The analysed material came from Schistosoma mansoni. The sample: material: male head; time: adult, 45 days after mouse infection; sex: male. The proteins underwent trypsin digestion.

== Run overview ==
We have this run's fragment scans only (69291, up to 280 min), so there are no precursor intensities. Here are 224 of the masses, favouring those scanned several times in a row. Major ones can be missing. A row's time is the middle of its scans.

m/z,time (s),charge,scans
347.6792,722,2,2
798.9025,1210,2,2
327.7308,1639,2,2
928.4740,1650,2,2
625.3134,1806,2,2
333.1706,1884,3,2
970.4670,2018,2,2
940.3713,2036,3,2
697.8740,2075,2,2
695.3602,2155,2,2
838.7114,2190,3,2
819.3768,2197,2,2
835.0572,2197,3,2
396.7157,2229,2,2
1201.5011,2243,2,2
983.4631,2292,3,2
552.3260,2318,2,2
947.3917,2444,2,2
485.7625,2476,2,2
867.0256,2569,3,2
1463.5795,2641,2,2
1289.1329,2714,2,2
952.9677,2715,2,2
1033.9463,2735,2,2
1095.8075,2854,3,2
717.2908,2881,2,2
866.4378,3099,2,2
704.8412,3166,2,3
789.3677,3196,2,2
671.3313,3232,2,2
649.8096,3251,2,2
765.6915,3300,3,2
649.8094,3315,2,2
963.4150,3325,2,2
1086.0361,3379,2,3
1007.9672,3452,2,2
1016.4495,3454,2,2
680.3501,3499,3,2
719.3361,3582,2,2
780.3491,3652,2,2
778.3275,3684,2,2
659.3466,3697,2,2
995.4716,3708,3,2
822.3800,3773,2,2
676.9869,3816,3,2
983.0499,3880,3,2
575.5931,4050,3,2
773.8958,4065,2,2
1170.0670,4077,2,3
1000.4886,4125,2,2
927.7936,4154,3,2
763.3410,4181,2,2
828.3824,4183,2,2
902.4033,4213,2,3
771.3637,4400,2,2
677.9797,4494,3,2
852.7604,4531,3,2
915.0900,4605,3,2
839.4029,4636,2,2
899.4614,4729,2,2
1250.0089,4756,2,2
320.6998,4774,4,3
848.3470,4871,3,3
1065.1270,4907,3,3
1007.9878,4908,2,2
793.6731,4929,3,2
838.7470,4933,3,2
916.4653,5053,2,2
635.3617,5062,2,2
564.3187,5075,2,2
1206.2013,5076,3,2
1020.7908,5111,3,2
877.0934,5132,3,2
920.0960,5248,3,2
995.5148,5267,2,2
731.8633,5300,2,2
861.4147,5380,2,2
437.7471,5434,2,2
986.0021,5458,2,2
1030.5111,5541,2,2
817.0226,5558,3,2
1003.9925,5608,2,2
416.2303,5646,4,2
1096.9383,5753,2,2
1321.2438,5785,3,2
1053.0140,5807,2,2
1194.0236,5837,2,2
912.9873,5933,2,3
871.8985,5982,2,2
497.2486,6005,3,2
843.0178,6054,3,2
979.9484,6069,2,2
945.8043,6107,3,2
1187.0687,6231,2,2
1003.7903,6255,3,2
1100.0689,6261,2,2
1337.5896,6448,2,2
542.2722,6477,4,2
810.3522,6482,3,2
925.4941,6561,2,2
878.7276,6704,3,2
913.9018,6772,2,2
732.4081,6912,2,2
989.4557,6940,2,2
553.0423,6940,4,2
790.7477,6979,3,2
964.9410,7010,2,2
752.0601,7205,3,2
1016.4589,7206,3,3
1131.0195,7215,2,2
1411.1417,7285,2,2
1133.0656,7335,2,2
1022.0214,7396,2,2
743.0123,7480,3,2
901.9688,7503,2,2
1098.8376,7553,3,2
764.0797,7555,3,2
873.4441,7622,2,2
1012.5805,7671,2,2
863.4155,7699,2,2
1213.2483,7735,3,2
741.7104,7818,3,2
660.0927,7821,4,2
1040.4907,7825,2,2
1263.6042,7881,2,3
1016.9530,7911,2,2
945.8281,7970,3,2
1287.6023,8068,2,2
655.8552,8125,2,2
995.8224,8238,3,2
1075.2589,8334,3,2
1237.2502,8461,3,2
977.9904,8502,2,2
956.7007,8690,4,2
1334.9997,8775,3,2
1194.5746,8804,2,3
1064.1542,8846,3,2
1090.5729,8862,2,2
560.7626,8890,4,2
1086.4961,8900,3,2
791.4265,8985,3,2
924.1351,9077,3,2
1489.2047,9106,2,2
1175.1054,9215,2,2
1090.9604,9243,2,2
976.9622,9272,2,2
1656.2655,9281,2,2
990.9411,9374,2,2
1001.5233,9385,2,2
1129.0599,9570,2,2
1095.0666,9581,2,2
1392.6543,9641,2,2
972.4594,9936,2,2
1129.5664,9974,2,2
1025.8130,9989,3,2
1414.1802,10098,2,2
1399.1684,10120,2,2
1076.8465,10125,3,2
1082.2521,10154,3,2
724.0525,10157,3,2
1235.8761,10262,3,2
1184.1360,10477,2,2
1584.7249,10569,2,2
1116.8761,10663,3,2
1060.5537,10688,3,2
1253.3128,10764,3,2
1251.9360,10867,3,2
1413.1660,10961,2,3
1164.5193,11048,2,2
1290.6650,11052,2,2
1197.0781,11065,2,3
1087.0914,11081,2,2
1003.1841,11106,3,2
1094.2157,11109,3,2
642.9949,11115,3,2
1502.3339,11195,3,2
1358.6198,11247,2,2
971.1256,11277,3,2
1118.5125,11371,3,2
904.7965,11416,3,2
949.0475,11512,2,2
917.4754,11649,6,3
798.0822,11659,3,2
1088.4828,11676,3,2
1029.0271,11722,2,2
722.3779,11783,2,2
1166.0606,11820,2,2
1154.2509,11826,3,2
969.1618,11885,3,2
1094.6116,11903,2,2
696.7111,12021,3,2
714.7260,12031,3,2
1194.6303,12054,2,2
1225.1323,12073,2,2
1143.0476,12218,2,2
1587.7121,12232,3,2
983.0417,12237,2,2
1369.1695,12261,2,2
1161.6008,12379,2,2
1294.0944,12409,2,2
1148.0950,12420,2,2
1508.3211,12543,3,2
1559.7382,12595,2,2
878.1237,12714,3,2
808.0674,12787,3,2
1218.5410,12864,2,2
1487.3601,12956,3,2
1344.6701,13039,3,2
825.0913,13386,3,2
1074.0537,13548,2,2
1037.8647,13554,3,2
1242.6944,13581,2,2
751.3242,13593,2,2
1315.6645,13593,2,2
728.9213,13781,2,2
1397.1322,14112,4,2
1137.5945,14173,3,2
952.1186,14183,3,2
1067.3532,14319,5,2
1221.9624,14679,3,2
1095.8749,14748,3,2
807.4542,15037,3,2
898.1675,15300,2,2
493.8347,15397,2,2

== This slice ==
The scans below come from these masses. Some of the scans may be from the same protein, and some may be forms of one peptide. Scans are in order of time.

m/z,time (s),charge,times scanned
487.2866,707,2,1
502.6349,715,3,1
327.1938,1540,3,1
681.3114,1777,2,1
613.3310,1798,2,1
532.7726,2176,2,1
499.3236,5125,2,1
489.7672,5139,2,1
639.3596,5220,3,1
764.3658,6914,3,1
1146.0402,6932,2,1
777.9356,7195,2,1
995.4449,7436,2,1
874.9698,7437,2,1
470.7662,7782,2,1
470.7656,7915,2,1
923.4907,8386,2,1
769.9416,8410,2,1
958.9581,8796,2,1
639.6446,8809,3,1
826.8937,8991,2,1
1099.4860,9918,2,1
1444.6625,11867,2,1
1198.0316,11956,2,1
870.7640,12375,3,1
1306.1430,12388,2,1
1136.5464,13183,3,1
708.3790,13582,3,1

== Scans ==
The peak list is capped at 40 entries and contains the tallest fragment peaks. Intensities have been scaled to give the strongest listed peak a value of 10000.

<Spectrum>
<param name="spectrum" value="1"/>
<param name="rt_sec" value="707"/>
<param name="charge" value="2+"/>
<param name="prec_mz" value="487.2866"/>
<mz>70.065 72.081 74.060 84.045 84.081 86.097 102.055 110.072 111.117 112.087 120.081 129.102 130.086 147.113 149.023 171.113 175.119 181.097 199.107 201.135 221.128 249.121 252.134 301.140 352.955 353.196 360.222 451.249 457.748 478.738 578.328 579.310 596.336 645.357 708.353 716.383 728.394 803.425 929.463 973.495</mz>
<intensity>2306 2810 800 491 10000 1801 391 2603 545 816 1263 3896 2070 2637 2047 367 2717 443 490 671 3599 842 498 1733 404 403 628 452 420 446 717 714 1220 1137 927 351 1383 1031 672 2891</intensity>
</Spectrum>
Peptide call: KSVPATSGVK
Probability: 0.60
From: Putative histone H3 (G4VFY4), if the peptide is right
Ion assignments: 70.065 P immonium, 72.081 V immonium, 74.060 T immonium, 84.081 K-NH3 immonium, 129.102 y1-H2O, 130.086 y1-NH3, 147.113 y1, 199.107 b2-NH3, 728.394 b8

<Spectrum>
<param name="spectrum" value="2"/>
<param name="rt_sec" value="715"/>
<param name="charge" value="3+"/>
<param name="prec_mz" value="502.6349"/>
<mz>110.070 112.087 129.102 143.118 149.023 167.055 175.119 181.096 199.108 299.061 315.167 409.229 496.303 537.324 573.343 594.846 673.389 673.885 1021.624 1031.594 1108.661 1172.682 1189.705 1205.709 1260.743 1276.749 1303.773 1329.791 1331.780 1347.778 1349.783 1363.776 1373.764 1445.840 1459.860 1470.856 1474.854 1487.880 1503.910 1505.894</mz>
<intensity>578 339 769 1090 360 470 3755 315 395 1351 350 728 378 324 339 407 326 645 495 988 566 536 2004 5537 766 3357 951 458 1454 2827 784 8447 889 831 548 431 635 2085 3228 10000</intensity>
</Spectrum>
Peptide call: unknown

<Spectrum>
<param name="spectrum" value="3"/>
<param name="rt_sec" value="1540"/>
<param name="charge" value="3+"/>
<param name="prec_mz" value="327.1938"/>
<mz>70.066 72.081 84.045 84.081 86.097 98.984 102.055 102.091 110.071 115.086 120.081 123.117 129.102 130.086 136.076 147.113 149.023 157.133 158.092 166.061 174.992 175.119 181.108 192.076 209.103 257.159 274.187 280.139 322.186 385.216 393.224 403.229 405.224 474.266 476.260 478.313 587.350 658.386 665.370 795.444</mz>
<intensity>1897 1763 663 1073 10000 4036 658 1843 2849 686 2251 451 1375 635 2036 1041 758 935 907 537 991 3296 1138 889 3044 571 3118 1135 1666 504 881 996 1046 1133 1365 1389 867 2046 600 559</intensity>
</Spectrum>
Peptide call: LAHALAEVR
Probability: 0.99
From: Gap associated protein-related (G4VQQ6)
Ion assignments: 72.081 V immonium, 84.045 E-H2O immonium, 86.097 L/I immonium, 102.055 E immonium, 110.071 H immonium, 157.133 a2, 158.092 y1-NH3, 175.119 y1, 181.108 int. AH-CO, 209.103 int. AH, 257.159 y2-NH3, 274.187 y2, 280.139 int. AHA, 322.186 b3, 385.216 y3-H2O, 393.224 b4, 403.229 y3, 474.266 y4, 587.350 y5, 658.386 y6, 795.444 y7

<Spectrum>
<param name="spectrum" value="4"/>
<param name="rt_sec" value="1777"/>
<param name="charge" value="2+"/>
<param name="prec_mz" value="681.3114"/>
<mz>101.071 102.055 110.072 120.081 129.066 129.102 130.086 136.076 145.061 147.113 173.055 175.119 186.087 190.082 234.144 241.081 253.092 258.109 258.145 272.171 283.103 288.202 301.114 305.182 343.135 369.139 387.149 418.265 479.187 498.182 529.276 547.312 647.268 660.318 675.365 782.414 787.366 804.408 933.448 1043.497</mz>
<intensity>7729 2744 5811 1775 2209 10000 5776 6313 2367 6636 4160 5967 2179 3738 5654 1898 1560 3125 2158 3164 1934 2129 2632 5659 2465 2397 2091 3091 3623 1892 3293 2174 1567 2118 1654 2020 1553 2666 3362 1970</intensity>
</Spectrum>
Peptide call: DGQQEEQELASK
Probability: 0.99
From: PUR-alpha-like protein (PUR-alpha, Q9NGC4)
Ion assignments: 101.071 Q immonium, 102.055 E immonium, 129.102 y1-H2O, 130.086 y1-NH3, 145.061 a2, 147.113 y1, 173.055 b2, 234.144 y2, 283.103 b3-H2O, 301.114 b3, 305.182 y3, 369.139 int. QEE-H2O, 387.149 int. QEE, 418.265 y4, 547.312 y5, 675.365 y6, 804.408 y7, 933.448 y8, 1043.497 y9-H2O

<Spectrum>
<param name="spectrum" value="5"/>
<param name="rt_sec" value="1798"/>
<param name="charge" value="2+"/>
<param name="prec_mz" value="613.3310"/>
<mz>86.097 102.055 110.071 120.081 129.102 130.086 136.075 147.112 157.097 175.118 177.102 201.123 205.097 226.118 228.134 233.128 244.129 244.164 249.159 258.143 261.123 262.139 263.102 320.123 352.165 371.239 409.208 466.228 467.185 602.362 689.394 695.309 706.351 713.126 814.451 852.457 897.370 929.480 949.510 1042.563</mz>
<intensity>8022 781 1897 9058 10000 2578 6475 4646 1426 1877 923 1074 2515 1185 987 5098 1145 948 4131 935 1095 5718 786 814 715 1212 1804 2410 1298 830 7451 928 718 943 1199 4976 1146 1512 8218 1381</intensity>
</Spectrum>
Peptide call: YIPYSTTRPK
Probability: 0.99
From: NADH dehydrogenase [ubiquinone] 1 alpha subcomplex subunit 12 (G4LYT5)
Ion assignments: 86.097 L/I immonium, 129.102 y1-H2O, 130.086 y1-NH3, 136.075 Y immonium, 147.112 y1, 233.128 int. PY-CO, 244.164 y2, 249.159 a2, 261.123 int. PY, 602.362 y5, 689.394 y6, 706.351 int. PYSTTR, 852.457 y7, 949.510 y8

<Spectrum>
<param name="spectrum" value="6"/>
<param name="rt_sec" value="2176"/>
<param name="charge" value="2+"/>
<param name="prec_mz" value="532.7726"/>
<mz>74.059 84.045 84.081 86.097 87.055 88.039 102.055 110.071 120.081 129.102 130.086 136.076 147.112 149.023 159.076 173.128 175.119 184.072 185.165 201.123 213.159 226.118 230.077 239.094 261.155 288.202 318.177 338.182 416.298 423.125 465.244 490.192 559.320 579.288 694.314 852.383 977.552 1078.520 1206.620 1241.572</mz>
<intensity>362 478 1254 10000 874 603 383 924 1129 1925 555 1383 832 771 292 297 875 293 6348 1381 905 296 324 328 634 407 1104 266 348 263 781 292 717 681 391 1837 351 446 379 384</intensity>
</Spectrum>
Peptide call: LVGTDNFGNK
Probability: 0.99
From: NADH dehydrogenase [ubiquinone] 1 alpha subcomplex subunit 12 (G4LYT5)
Ion assignments: 74.059 T immonium, 84.081 K-NH3 immonium, 86.097 L/I immonium, 87.055 N immonium, 88.039 D immonium, 120.081 F immonium, 129.102 y1-H2O, 130.086 y1-NH3, 147.112 y1, 159.076 int. GT, 185.165 a2, 213.159 b2, 230.077 int. DN, 261.155 y2, 318.177 y3, 465.244 y4, 579.288 y5, 694.314 y6, 852.383 y8

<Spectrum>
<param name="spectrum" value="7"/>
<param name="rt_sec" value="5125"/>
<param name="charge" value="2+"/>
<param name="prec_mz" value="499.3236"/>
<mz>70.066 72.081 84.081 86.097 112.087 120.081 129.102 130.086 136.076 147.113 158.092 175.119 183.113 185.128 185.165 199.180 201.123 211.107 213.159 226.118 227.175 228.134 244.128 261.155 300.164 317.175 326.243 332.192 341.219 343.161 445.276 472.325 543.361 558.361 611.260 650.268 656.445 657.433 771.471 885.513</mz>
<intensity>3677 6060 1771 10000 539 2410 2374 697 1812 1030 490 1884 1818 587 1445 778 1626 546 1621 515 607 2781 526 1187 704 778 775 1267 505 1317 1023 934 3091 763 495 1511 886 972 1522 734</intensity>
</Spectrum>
Peptide call: GAVLVILANK
Probability: 0.99
From: ADP-ribosylation factor-like protein 1 (G4LXT7)
Ion assignments: 72.081 V immonium, 84.081 K-NH3 immonium, 86.097 L/I immonium, 129.102 y1-H2O, 130.086 y1-NH3, 147.113 y1, 185.128 int. LA, 185.165 int. VL-CO, 199.180 int. IL-CO, 213.159 int. VL, 227.175 int. IL, 228.134 b3, 244.128 y2-NH3, 261.155 y2, 326.243 int. LVI, 332.192 y3, 341.219 b4, 445.276 y4, 558.361 y5, 657.433 y6
Probably co-isolated: LNDIALAIR [z=2] - 175.119 y1, 343.161 b3, 472.325 y4, 543.361 y5, 656.445 y6, 771.471 y7, 885.513 y8

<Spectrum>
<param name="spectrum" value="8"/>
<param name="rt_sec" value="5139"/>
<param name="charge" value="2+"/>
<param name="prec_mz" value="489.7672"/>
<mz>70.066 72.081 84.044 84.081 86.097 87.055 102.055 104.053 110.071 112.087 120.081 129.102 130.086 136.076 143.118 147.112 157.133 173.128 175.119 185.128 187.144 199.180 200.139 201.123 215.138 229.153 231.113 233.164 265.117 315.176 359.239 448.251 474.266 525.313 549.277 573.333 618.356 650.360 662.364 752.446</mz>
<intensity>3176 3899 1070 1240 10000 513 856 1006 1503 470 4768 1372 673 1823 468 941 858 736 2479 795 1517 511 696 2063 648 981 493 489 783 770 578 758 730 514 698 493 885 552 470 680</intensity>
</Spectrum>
Peptide call: LAMLSMGVR with an M+1 precursor
Probability: 0.65
Next best: EYLVDLAR (0.15)
From: PUR-alpha-like protein (PUR-alpha, Q9NGC4), if the peptide is right
Ion assignments for the leading candidate: 72.081 V immonium, 86.097 L/I immonium, 104.053 M immonium, 112.087 R-NH3 immonium, 157.133 a2, 175.119 y1, 185.128 b2, 549.277 y5, 662.364 y6

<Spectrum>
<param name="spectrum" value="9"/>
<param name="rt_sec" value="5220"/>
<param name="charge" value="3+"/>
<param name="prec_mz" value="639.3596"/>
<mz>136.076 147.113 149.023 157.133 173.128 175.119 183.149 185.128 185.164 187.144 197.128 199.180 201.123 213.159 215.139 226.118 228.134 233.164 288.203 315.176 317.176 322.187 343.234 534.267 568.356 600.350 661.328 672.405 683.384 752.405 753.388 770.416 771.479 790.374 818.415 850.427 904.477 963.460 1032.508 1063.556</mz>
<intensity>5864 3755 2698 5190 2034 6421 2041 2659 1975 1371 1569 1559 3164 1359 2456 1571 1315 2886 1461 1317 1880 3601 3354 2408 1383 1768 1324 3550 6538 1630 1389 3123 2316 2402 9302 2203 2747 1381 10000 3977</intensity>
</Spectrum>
Peptide call: LRGGIADSFDLVSNKPVK
Probability: 0.90
From: Gap associated protein-related (G4VQQ6)
Ion assignments: 147.113 y1, 228.134 int. GGI, 343.234 y3, 568.356 b6, 672.405 y6, 683.384 b7, 752.405 b8-H2O, 753.388 b8-NH3, 770.416 b8, 771.479 y7, 1032.508 b10

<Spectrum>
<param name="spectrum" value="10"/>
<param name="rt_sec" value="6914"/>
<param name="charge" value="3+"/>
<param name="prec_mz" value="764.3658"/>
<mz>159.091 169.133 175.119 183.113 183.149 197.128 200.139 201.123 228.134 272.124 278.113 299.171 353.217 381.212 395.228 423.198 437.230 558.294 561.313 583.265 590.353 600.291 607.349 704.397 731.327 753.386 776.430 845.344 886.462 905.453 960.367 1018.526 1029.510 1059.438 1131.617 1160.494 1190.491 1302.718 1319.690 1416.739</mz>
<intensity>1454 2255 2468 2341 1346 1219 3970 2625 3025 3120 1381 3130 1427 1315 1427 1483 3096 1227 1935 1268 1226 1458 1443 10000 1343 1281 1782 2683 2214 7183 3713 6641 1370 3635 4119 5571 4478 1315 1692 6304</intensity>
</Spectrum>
Peptide call: WLHYMTDENPVSNPPTVYK
Probability: 0.90
From: NADH dehydrogenase [ubiquinone] 1 alpha subcomplex subunit 12 (G4LYT5)
Ion assignments: 159.091 W immonium, 395.228 int. PPTV, 437.230 b3, 558.294 int. PPTVY, 600.291 b4, 607.349 y5, 704.397 y6, 731.327 b5, 1190.491 b9
Probably co-isolated: QVAVLGGGAWSTAIAK [z=2] - 228.134 b2, 299.171 b3, 590.353 y6, 776.430 y7, 1018.526 y11, 1131.617 y12

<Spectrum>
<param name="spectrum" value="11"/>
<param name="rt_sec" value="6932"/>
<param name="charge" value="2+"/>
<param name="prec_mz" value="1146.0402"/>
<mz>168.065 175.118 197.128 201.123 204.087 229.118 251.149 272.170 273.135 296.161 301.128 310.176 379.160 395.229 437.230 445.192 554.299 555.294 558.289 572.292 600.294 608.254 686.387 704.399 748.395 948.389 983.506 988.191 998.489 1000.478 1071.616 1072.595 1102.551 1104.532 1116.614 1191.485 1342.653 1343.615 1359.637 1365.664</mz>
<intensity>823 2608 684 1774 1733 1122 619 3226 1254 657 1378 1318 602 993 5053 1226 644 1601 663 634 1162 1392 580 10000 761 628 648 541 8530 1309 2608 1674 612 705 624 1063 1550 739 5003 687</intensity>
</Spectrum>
The same neutral mass as scan 10, in a different charge state and at about the same time. Shared peaks include that scan's b3, b4 and y6.
Peptide call: WLHYMTDENPVSNPPTVYK
Probability: 0.60
From: NADH dehydrogenase [ubiquinone] 1 alpha subcomplex subunit 12 (G4LYT5), if the peptide is right
Ion assignments: 296.161 int. PPT, 310.176 y2, 395.229 int. PPTV, 437.230 b3, 558.289 int. PPTVY, 600.294 b4, 686.387 y6-H2O, 704.399 y6

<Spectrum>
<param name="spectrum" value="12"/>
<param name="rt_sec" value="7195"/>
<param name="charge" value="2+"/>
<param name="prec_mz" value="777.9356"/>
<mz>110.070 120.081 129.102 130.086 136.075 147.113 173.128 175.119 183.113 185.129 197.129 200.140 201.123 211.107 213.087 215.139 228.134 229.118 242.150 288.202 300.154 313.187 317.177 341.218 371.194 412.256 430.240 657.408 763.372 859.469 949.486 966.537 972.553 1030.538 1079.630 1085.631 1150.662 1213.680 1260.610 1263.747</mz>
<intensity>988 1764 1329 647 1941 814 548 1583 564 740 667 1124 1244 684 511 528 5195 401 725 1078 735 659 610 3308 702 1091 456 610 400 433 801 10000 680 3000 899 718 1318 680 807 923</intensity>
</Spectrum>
Peptide call: VQIAIPAQGM(+15.99)IELR
Probability: 0.90
From: PUR-alpha-like protein (PUR-alpha, Q9NGC4)
Ion assignments: 175.119 y1, 200.140 a2, 211.107 b2-NH3, 228.134 b2, 288.202 y2, 313.187 int. QIA, 341.218 b3, 412.256 b4, 966.537 y9-CH4SO, 1030.538 y9, 1150.662 y11-CH4SO, 1263.747 y12-CH4SO
Probably co-isolated: NLIQIISDVKPTGR [z=2] - 430.240 y4, 657.408 y6, 859.469 y8, 972.553 y9, 1085.631 y10

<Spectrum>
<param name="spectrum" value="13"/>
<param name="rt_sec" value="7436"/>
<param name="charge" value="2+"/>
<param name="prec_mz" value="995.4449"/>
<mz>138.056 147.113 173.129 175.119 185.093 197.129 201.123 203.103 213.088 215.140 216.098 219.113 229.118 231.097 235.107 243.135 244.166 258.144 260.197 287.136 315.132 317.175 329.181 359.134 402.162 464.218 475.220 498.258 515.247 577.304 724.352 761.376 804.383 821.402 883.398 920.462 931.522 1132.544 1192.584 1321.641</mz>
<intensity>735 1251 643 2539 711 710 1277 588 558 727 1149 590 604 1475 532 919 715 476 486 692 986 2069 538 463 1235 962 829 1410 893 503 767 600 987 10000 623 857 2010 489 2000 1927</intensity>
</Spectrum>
Peptide call: FGWDYEGSQVPPEWHR
Probability: 0.90
From: NADH dehydrogenase [ubiquinone] 1 alpha subcomplex subunit 12 (G4LYT5)
Ion assignments: 175.119 y1, 197.129 int. VP, 216.098 int. SQ, 359.134 int. GWD, 402.162 int. EGSQ, 498.258 y3, 724.352 y5, 804.383 y6-NH3, 821.402 y6, 920.462 y7, 1192.584 y10, 1321.641 y11

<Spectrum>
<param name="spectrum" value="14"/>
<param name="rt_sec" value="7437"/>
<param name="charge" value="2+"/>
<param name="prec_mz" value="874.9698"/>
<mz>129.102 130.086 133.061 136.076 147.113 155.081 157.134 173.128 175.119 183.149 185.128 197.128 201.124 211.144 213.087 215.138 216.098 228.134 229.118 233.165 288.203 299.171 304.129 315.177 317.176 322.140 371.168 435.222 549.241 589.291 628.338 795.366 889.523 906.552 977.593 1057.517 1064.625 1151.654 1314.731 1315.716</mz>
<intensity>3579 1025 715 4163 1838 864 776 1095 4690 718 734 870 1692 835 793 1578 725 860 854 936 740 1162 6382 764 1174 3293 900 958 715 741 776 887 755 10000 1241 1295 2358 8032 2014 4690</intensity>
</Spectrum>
Peptide call: SSFLYSSAPGLLTIHR
Probability: 0.90
From: Translocon-associated protein subunit beta (A0A3Q0KC79)
Ion assignments: 136.076 Y immonium, 155.081 int. PG, 175.119 y1, 197.128 int. LT-H2O, 215.138 int. LT, 304.129 b3-H2O, 322.140 b3, 435.222 b4, 889.523 y8-NH3, 906.552 y8, 977.593 y9, 1064.625 y10, 1151.654 y11, 1314.731 y12

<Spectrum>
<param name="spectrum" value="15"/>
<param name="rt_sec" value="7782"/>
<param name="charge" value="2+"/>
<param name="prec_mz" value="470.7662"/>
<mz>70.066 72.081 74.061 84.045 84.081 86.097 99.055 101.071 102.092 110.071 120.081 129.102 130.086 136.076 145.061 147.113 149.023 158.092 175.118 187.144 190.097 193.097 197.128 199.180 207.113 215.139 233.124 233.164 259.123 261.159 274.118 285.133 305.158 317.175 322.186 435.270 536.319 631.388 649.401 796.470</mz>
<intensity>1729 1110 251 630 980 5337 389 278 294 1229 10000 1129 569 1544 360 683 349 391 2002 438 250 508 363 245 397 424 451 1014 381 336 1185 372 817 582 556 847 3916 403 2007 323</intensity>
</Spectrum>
Peptide call: GSFLTLFR
Probability: 0.99
From: NADH dehydrogenase [ubiquinone] 1 alpha subcomplex subunit 12 (G4LYT5)
Ion assignments: 74.061 T immonium, 86.097 L/I immonium, 120.081 F immonium, 145.061 b2, 158.092 y1-NH3, 175.118 y1, 187.144 int. LT-CO, 197.128 int. LT-H2O, 215.139 int. LT, 233.164 int. FL-CO, 261.159 int. FL, 274.118 b3-H2O, 305.158 y2-NH3, 322.186 y2, 435.270 y3, 536.319 y4, 631.388 y5-H2O, 649.401 y5, 796.470 y6

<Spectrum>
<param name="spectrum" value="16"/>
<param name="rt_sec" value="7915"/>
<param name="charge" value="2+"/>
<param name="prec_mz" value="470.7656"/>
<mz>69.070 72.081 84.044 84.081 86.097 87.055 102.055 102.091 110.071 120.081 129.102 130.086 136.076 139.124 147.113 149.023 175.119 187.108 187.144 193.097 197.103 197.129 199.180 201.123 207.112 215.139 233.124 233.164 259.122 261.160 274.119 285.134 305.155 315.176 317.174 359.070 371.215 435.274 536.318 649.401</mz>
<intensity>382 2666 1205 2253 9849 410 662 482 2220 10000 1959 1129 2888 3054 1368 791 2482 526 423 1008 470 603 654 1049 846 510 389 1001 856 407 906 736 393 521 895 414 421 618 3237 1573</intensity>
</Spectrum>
Same precursor as scan 15, but 2 min later. Shared peaks include that scan's y1, y3, y4 and y5.
Peptide call: GSFLTLFR
Probability: 0.99
From: NADH dehydrogenase [ubiquinone] 1 alpha subcomplex subunit 12 (G4LYT5)
Ion assignments: 86.097 L/I immonium, 120.081 F immonium, 175.119 y1, 187.144 int. LT-CO, 197.129 int. LT-H2O, 215.139 int. LT, 233.164 int. FL-CO, 261.160 int. FL, 274.119 b3-H2O, 435.274 y3, 536.318 y4, 649.401 y5

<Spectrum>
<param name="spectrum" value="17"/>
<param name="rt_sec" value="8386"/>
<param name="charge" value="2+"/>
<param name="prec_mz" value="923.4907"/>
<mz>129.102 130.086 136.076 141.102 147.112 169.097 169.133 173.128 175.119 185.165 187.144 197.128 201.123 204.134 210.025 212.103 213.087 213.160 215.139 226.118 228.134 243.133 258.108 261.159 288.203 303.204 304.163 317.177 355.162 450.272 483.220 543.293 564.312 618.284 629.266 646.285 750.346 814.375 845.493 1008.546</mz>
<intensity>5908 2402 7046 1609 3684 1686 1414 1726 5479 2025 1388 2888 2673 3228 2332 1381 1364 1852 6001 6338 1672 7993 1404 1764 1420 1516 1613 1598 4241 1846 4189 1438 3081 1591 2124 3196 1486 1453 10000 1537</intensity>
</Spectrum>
Peptide call: IEIPQEQYPAINFVGK
Probability: 0.99
From: Gap associated protein-related (G4VQQ6)
Ion assignments: 129.102 y1-H2O, 130.086 y1-NH3, 136.076 Y immonium, 141.102 int. PA-CO, 147.112 y1, 169.097 int. PA, 204.134 y2, 215.139 a2, 226.118 int. PQ, 228.134 int. IN, 243.133 b2, 258.108 int. QE, 303.204 y3, 304.163 int. FVG, 355.162 int. PQE, 450.272 y4, 483.220 int. PQEQ, 543.293 int. PAINF, 564.312 y5, 646.285 int. PQEQY, 845.493 y8, 1008.546 y9

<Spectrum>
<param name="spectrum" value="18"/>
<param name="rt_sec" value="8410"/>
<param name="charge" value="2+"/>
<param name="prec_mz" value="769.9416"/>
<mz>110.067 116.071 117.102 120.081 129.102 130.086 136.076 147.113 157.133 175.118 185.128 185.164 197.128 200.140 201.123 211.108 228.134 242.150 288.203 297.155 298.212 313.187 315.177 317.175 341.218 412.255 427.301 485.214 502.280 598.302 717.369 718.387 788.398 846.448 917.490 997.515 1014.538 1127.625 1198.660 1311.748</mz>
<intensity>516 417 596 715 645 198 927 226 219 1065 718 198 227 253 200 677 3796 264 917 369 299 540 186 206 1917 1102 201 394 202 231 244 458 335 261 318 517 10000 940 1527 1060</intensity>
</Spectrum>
Against scan 12, this peptide measures about 15.99 Da lighter. Recurring here: scan 12's b2, b3, b4, y1 and y2. Shifted by that mass: scan 12's y9 to 1014.538.
Peptide call: VQIAIPAQGMIELR
Probability: 0.99
From: PUR-alpha-like protein (PUR-alpha, Q9NGC4)
Ion assignments: 157.133 int. IA-CO, 175.118 y1, 185.128 int. IA, 200.140 a2, 211.108 b2-NH3, 228.134 b2, 242.150 int. QI, 288.203 y2, 297.155 int. PAQ, 298.212 int. IAI, 313.187 int. QIA, 341.218 b3, 412.255 b4, 485.214 int. PAQGM, 598.302 int. PAQGMI, 718.387 y6, 846.448 y7, 917.490 y8, 997.515 y9-NH3, 1014.538 y9, 1127.625 y10, 1198.660 y11, 1311.748 y12

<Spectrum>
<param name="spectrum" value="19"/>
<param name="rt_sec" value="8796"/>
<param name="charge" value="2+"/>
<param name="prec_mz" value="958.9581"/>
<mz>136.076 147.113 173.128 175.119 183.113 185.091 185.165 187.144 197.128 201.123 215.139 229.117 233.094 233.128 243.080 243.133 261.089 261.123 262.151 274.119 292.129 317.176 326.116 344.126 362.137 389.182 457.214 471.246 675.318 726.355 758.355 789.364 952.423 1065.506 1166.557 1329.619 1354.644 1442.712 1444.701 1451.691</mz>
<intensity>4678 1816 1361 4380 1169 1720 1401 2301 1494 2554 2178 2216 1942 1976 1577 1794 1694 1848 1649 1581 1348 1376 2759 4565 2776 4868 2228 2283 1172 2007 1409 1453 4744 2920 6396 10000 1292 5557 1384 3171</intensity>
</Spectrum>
Peptide call: EMTILYTIYNFHESR
Probability: 0.90
From: Translocon-associated protein subunit beta (A0A3Q0KC79)
Ion assignments: 136.076 Y immonium, 175.119 y1, 187.144 int. TI-CO, 197.128 int. TI-H2O, 215.139 int. TI, 233.094 a2, 243.080 b2-H2O, 261.089 b2, 262.151 y2, 344.126 b3-H2O, 362.137 b3, 457.214 b4-H2O, 675.318 y5, 789.364 y6, 952.423 y7, 1065.506 y8, 1166.557 y9, 1329.619 y10, 1442.712 y11

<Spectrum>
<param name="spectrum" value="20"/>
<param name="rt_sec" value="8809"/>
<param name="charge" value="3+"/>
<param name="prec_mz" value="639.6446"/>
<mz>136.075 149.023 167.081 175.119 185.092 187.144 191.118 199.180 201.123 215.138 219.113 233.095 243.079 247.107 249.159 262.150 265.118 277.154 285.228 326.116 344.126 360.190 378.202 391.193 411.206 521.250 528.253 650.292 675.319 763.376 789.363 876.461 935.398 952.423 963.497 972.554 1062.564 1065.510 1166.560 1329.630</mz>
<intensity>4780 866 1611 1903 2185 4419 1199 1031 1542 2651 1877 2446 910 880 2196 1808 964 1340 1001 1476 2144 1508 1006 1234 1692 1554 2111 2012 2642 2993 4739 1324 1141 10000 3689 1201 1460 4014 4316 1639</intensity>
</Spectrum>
The same neutral mass as scan 19, at another charge and at about the same time. Shared peaks include scan 19's y1, y2, y5, y6, y7, y8, y9 and y10.
Peptide call: EMTILYTIYNFHESR
Probability: 0.99
From: Translocon-associated protein subunit beta (A0A3Q0KC79)
Ion assignments: 136.075 Y immonium, 175.119 y1, 187.144 int. TI-CO, 215.138 int. TI, 233.095 a2, 243.079 b2-H2O, 247.107 int. YT-H2O, 249.159 int. LY-CO, 262.150 y2, 265.118 int. YT, 277.154 int. LY, 344.126 b3-H2O, 360.190 int. LYT-H2O, 378.202 int. LYT, 391.193 y3, 528.253 y4, 675.319 y5, 789.363 y6, 935.398 y7-NH3, 952.423 y7, 1065.510 y8, 1166.560 y9, 1329.630 y10

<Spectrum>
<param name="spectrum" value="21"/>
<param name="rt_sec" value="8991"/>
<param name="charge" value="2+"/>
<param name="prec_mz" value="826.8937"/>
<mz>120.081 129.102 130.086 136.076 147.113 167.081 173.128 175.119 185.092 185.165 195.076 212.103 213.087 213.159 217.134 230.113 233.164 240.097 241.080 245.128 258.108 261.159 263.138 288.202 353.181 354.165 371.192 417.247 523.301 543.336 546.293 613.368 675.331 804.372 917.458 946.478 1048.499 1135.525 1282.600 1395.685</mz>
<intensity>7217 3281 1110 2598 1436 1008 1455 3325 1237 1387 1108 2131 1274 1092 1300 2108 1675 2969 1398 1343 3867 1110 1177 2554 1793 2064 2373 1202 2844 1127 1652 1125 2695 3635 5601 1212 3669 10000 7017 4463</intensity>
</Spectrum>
Peptide call: QELFSMLEEEELR
Probability: 0.99
From: ADP-ribosylation factor-like protein 1 (G4LXT7)
Ion assignments: 120.081 F immonium, 175.119 y1, 230.113 a2, 233.164 int. LF-CO, 240.097 b2-H2O, 241.080 b2-NH3, 258.108 b2, 261.159 int. LF, 288.202 y2, 353.181 b3-H2O, 354.165 b3-NH3, 371.192 b3, 417.247 y3, 546.293 y4, 675.331 y5, 804.372 y6, 917.458 y7, 1048.499 y8, 1135.525 y9, 1282.600 y10, 1395.685 y11

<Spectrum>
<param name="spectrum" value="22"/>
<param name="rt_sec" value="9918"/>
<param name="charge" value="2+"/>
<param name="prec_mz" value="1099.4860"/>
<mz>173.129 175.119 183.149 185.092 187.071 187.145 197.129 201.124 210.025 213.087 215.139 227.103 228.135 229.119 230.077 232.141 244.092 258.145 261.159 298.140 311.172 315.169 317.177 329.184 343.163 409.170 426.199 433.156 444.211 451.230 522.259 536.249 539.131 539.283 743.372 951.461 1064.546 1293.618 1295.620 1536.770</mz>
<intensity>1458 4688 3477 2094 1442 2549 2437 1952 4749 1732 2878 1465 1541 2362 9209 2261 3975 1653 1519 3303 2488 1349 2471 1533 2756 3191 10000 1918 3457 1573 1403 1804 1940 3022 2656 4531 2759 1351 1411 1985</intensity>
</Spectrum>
Peptide call: GEGLEEAM(+15.99)DWLSNTLC(+57.02)TQK
Probability: 0.90
From: ADP-ribosylation factor-like protein 1 (G4LXT7)
Ion assignments: 187.071 b2, 244.092 b3, 258.145 y2-NH3, 536.249 y4, 951.461 y8, 1064.546 y9

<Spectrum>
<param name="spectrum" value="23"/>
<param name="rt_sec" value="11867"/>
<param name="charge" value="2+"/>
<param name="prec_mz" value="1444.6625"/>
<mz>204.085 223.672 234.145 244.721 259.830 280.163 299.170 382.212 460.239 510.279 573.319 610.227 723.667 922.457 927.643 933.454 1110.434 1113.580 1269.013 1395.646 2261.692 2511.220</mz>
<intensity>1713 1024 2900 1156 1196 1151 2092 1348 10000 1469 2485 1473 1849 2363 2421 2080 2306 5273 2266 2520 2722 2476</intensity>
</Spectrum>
Peptide call: NALTDLIQGYSGDM(+15.99)ENDIFSDLPESK
Probability: 0.60
From: PUR-alpha-like protein (PUR-alpha, Q9NGC4), if the peptide is right
Ion assignments: 234.145 y2, 299.170 b3, 382.212 b4-H2O, 460.239 y4, 573.319 y5, 922.457 y8

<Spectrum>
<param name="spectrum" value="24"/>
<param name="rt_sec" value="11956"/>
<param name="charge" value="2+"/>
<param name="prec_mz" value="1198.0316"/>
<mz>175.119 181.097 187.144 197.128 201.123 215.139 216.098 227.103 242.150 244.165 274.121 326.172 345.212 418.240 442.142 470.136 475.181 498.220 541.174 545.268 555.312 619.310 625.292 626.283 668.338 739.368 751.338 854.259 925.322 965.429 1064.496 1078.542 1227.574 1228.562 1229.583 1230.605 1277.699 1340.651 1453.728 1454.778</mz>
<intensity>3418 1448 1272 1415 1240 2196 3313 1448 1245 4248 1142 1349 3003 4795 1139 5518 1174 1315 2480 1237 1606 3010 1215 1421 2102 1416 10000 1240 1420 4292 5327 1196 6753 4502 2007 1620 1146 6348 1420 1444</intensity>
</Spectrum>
Peptide call: C(+39.99)YYANTDAIIYVVDSMDKDR
Probability: 0.70
From: ADP-ribosylation factor-like protein 1 (G4LXT7), if the peptide is right
Ion assignments: 175.119 y1, 216.098 int. NT, 418.240 y3, 442.142 a3, 470.136 b3, 541.174 b4, 751.338 y6, 854.259 b7-NH3, 965.429 y8, 1064.496 y9, 1227.574 y10, 1340.651 y11, 1453.728 y12

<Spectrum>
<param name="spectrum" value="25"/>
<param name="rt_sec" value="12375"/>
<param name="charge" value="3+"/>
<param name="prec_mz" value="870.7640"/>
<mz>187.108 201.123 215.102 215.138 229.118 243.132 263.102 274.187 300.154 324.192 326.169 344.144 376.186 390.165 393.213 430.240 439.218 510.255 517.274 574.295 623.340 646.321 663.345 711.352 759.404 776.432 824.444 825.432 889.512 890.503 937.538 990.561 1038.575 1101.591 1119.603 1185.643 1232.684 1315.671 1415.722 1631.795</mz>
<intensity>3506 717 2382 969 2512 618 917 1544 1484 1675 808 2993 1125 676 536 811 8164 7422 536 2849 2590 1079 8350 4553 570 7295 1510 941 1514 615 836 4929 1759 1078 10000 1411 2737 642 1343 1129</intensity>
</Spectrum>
Peptide call: DVELFDIFSETEFTLIHGSPSAR
Probability: 0.99
From: Translocon-associated protein subunit beta (A0A3Q0KC79)
Ion assignments: 187.108 a2, 215.102 b2, 344.144 b3, 376.186 int. LFD, 430.240 y4, 439.218 b4-H2O, 517.274 y5, 574.295 y6, 711.352 y7, 824.444 y8, 937.538 y9, 1038.575 y10, 1185.643 y11, 1415.722 y13, 1631.795 y15

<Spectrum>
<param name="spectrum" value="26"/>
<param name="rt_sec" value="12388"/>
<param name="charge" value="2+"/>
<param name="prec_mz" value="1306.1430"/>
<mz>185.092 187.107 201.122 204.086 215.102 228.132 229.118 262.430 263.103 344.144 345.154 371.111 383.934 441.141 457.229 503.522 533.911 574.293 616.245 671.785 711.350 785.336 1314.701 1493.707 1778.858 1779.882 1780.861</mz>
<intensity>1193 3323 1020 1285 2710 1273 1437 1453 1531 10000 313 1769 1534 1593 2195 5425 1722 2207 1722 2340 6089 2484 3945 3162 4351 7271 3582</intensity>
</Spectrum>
Peptide call: DVELFDIFSETEFTLIHGSPSAR with an M+1 precursor
Probability: 0.90
From: Translocon-associated protein subunit beta (A0A3Q0KC79)
Ion assignments: 185.092 int. SP, 187.107 a2, 201.122 int. VE-CO, 215.102 b2, 229.118 int. VE, 263.103 int. FD, 344.144 b3, 457.229 b4, 574.293 y6, 711.350 y7, 1778.858 y16

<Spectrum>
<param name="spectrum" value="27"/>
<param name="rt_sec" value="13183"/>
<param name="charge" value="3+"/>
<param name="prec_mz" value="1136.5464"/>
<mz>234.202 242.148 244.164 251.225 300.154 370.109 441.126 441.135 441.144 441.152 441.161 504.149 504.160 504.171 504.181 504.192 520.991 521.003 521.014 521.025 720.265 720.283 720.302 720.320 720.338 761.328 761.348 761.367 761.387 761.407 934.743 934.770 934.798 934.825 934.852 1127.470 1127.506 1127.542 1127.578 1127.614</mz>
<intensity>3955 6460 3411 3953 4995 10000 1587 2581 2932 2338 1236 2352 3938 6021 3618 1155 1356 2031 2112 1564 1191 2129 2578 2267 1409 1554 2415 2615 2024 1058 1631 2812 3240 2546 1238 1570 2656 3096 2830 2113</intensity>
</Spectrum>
Peptide call: no peptide assigned

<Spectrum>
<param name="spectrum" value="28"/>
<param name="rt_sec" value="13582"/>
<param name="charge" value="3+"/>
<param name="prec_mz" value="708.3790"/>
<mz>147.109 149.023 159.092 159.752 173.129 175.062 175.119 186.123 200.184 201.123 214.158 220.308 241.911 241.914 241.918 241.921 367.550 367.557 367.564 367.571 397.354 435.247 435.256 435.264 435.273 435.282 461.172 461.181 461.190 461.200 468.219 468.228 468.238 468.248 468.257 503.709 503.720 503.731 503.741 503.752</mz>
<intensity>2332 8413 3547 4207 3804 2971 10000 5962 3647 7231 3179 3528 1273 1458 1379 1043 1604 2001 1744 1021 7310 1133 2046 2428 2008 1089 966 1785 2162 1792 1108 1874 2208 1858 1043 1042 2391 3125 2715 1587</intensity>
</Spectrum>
Peptide call: unassigned

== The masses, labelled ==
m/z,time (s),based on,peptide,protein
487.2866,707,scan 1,KSVPATSGVK (uncertain),"Putative histone H3 (G4VFY4), if the peptide is right"
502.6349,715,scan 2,unassigned,-
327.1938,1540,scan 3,LAHALAEVR,Gap associated protein-related (G4VQQ6)
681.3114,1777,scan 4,DGQQEEQELASK,PUR-alpha
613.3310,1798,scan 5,YIPYSTTRPK,NADH dehydrogenase [ubiquinone] 1 alpha subcomplex subunit 12 (G4LYT5)
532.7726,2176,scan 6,LVGTDNFGNK,NADH dehydrogenase [ubiquinone] 1 alpha subcomplex subunit 12 (G4LYT5)
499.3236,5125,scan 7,GAVLVILANK,ADP-ribosylation factor-like protein 1 (G4LXT7)
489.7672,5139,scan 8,LAMLSMGVR with an M+1 precursor (uncertain),"PUR-alpha, if the peptide is right"
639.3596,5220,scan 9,LRGGIADSFDLVSNKPVK,Gap associated protein-related (G4VQQ6)
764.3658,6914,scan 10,WLHYMTDENPVSNPPTVYK,NADH dehydrogenase [ubiquinone] 1 alpha subcomplex subunit 12 (G4LYT5)
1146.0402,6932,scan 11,WLHYMTDENPVSNPPTVYK (uncertain),"NADH dehydrogenase [ubiquinone] 1 alpha subcomplex subunit 12 (G4LYT5), if the peptide is right"
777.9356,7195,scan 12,VQIAIPAQGM(+15.99)IELR,PUR-alpha
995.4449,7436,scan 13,FGWDYEGSQVPPEWHR,NADH dehydrogenase [ubiquinone] 1 alpha subcomplex subunit 12 (G4LYT5)
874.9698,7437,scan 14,SSFLYSSAPGLLTIHR,Translocon-associated protein subunit beta (A0A3Q0KC79)
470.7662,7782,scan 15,GSFLTLFR,NADH dehydrogenase [ubiquinone] 1 alpha subcomplex subunit 12 (G4LYT5)
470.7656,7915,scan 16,GSFLTLFR,NADH dehydrogenase [ubiquinone] 1 alpha subcomplex subunit 12 (G4LYT5)
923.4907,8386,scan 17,IEIPQEQYPAINFVGK,Gap associated protein-related (G4VQQ6)
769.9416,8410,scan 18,VQIAIPAQGMIELR,PUR-alpha
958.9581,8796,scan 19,EMTILYTIYNFHESR,Translocon-associated protein subunit beta (A0A3Q0KC79)
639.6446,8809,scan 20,EMTILYTIYNFHESR,Translocon-associated protein subunit beta (A0A3Q0KC79)
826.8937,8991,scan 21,QELFSMLEEEELR,ADP-ribosylation factor-like protein 1 (G4LXT7)
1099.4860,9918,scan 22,GEGLEEAM(+15.99)DWLSNTLC(+57.02)TQK,ADP-ribosylation factor-like protein 1 (G4LXT7)
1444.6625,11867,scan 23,NALTDLIQGYSGDM(+15.99)ENDIFSDLPESK (uncertain),"PUR-alpha, if the peptide is right"
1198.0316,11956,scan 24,C(+39.99)YYANTDAIIYVVDSMDKDR (uncertain),"ADP-ribosylation factor-like protein 1 (G4LXT7), if the peptide is right"
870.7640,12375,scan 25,DVELFDIFSETEFTLIHGSPSAR,Translocon-associated protein subunit beta (A0A3Q0KC79)
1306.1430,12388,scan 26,DVELFDIFSETEFTLIHGSPSAR with an M+1 precursor,Translocon-associated protein subunit beta (A0A3Q0KC79)
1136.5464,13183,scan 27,unassigned,-
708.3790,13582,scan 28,unassigned,-

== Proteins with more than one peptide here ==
- Scans 3, 9 and 17: 3 peptides of Gap associated protein-related (G4VQQ6). These scans cover residues 43-60, 65-80 and 149-157 of its 313 residues.
- Scans 4, 12 and 18: 2 peptides of PUR-alpha-like protein (PUR-alpha, Q9NGC4). These scans cover residues 12-23 and 133-146 of its 267 residues. Scans 8 and 23 may belong here too.
- Scans 5, 6, 10, 13, 15 and 16: 5 peptides of NADH dehydrogenase [ubiquinone] 1 alpha subcomplex subunit 12 (G4LYT5). These scans cover residues 22-29, 38-47, 68-102 and 119-128 of its 136 residues. Scan 11 may belong here too.
- Scans 7, 21 and 22: 3 peptides of ADP-ribosylation factor-like protein 1 (G4LXT7). These scans cover residues 104-126 and 162-180 of its 180 residues. Scan 24 may belong here too.
- Scans 14, 19, 20, 25 and 26: 3 peptides of Translocon-associated protein subunit beta (A0A3Q0KC79). These scans cover residues 43-57, 61-83 and 124-139 of its 179 residues.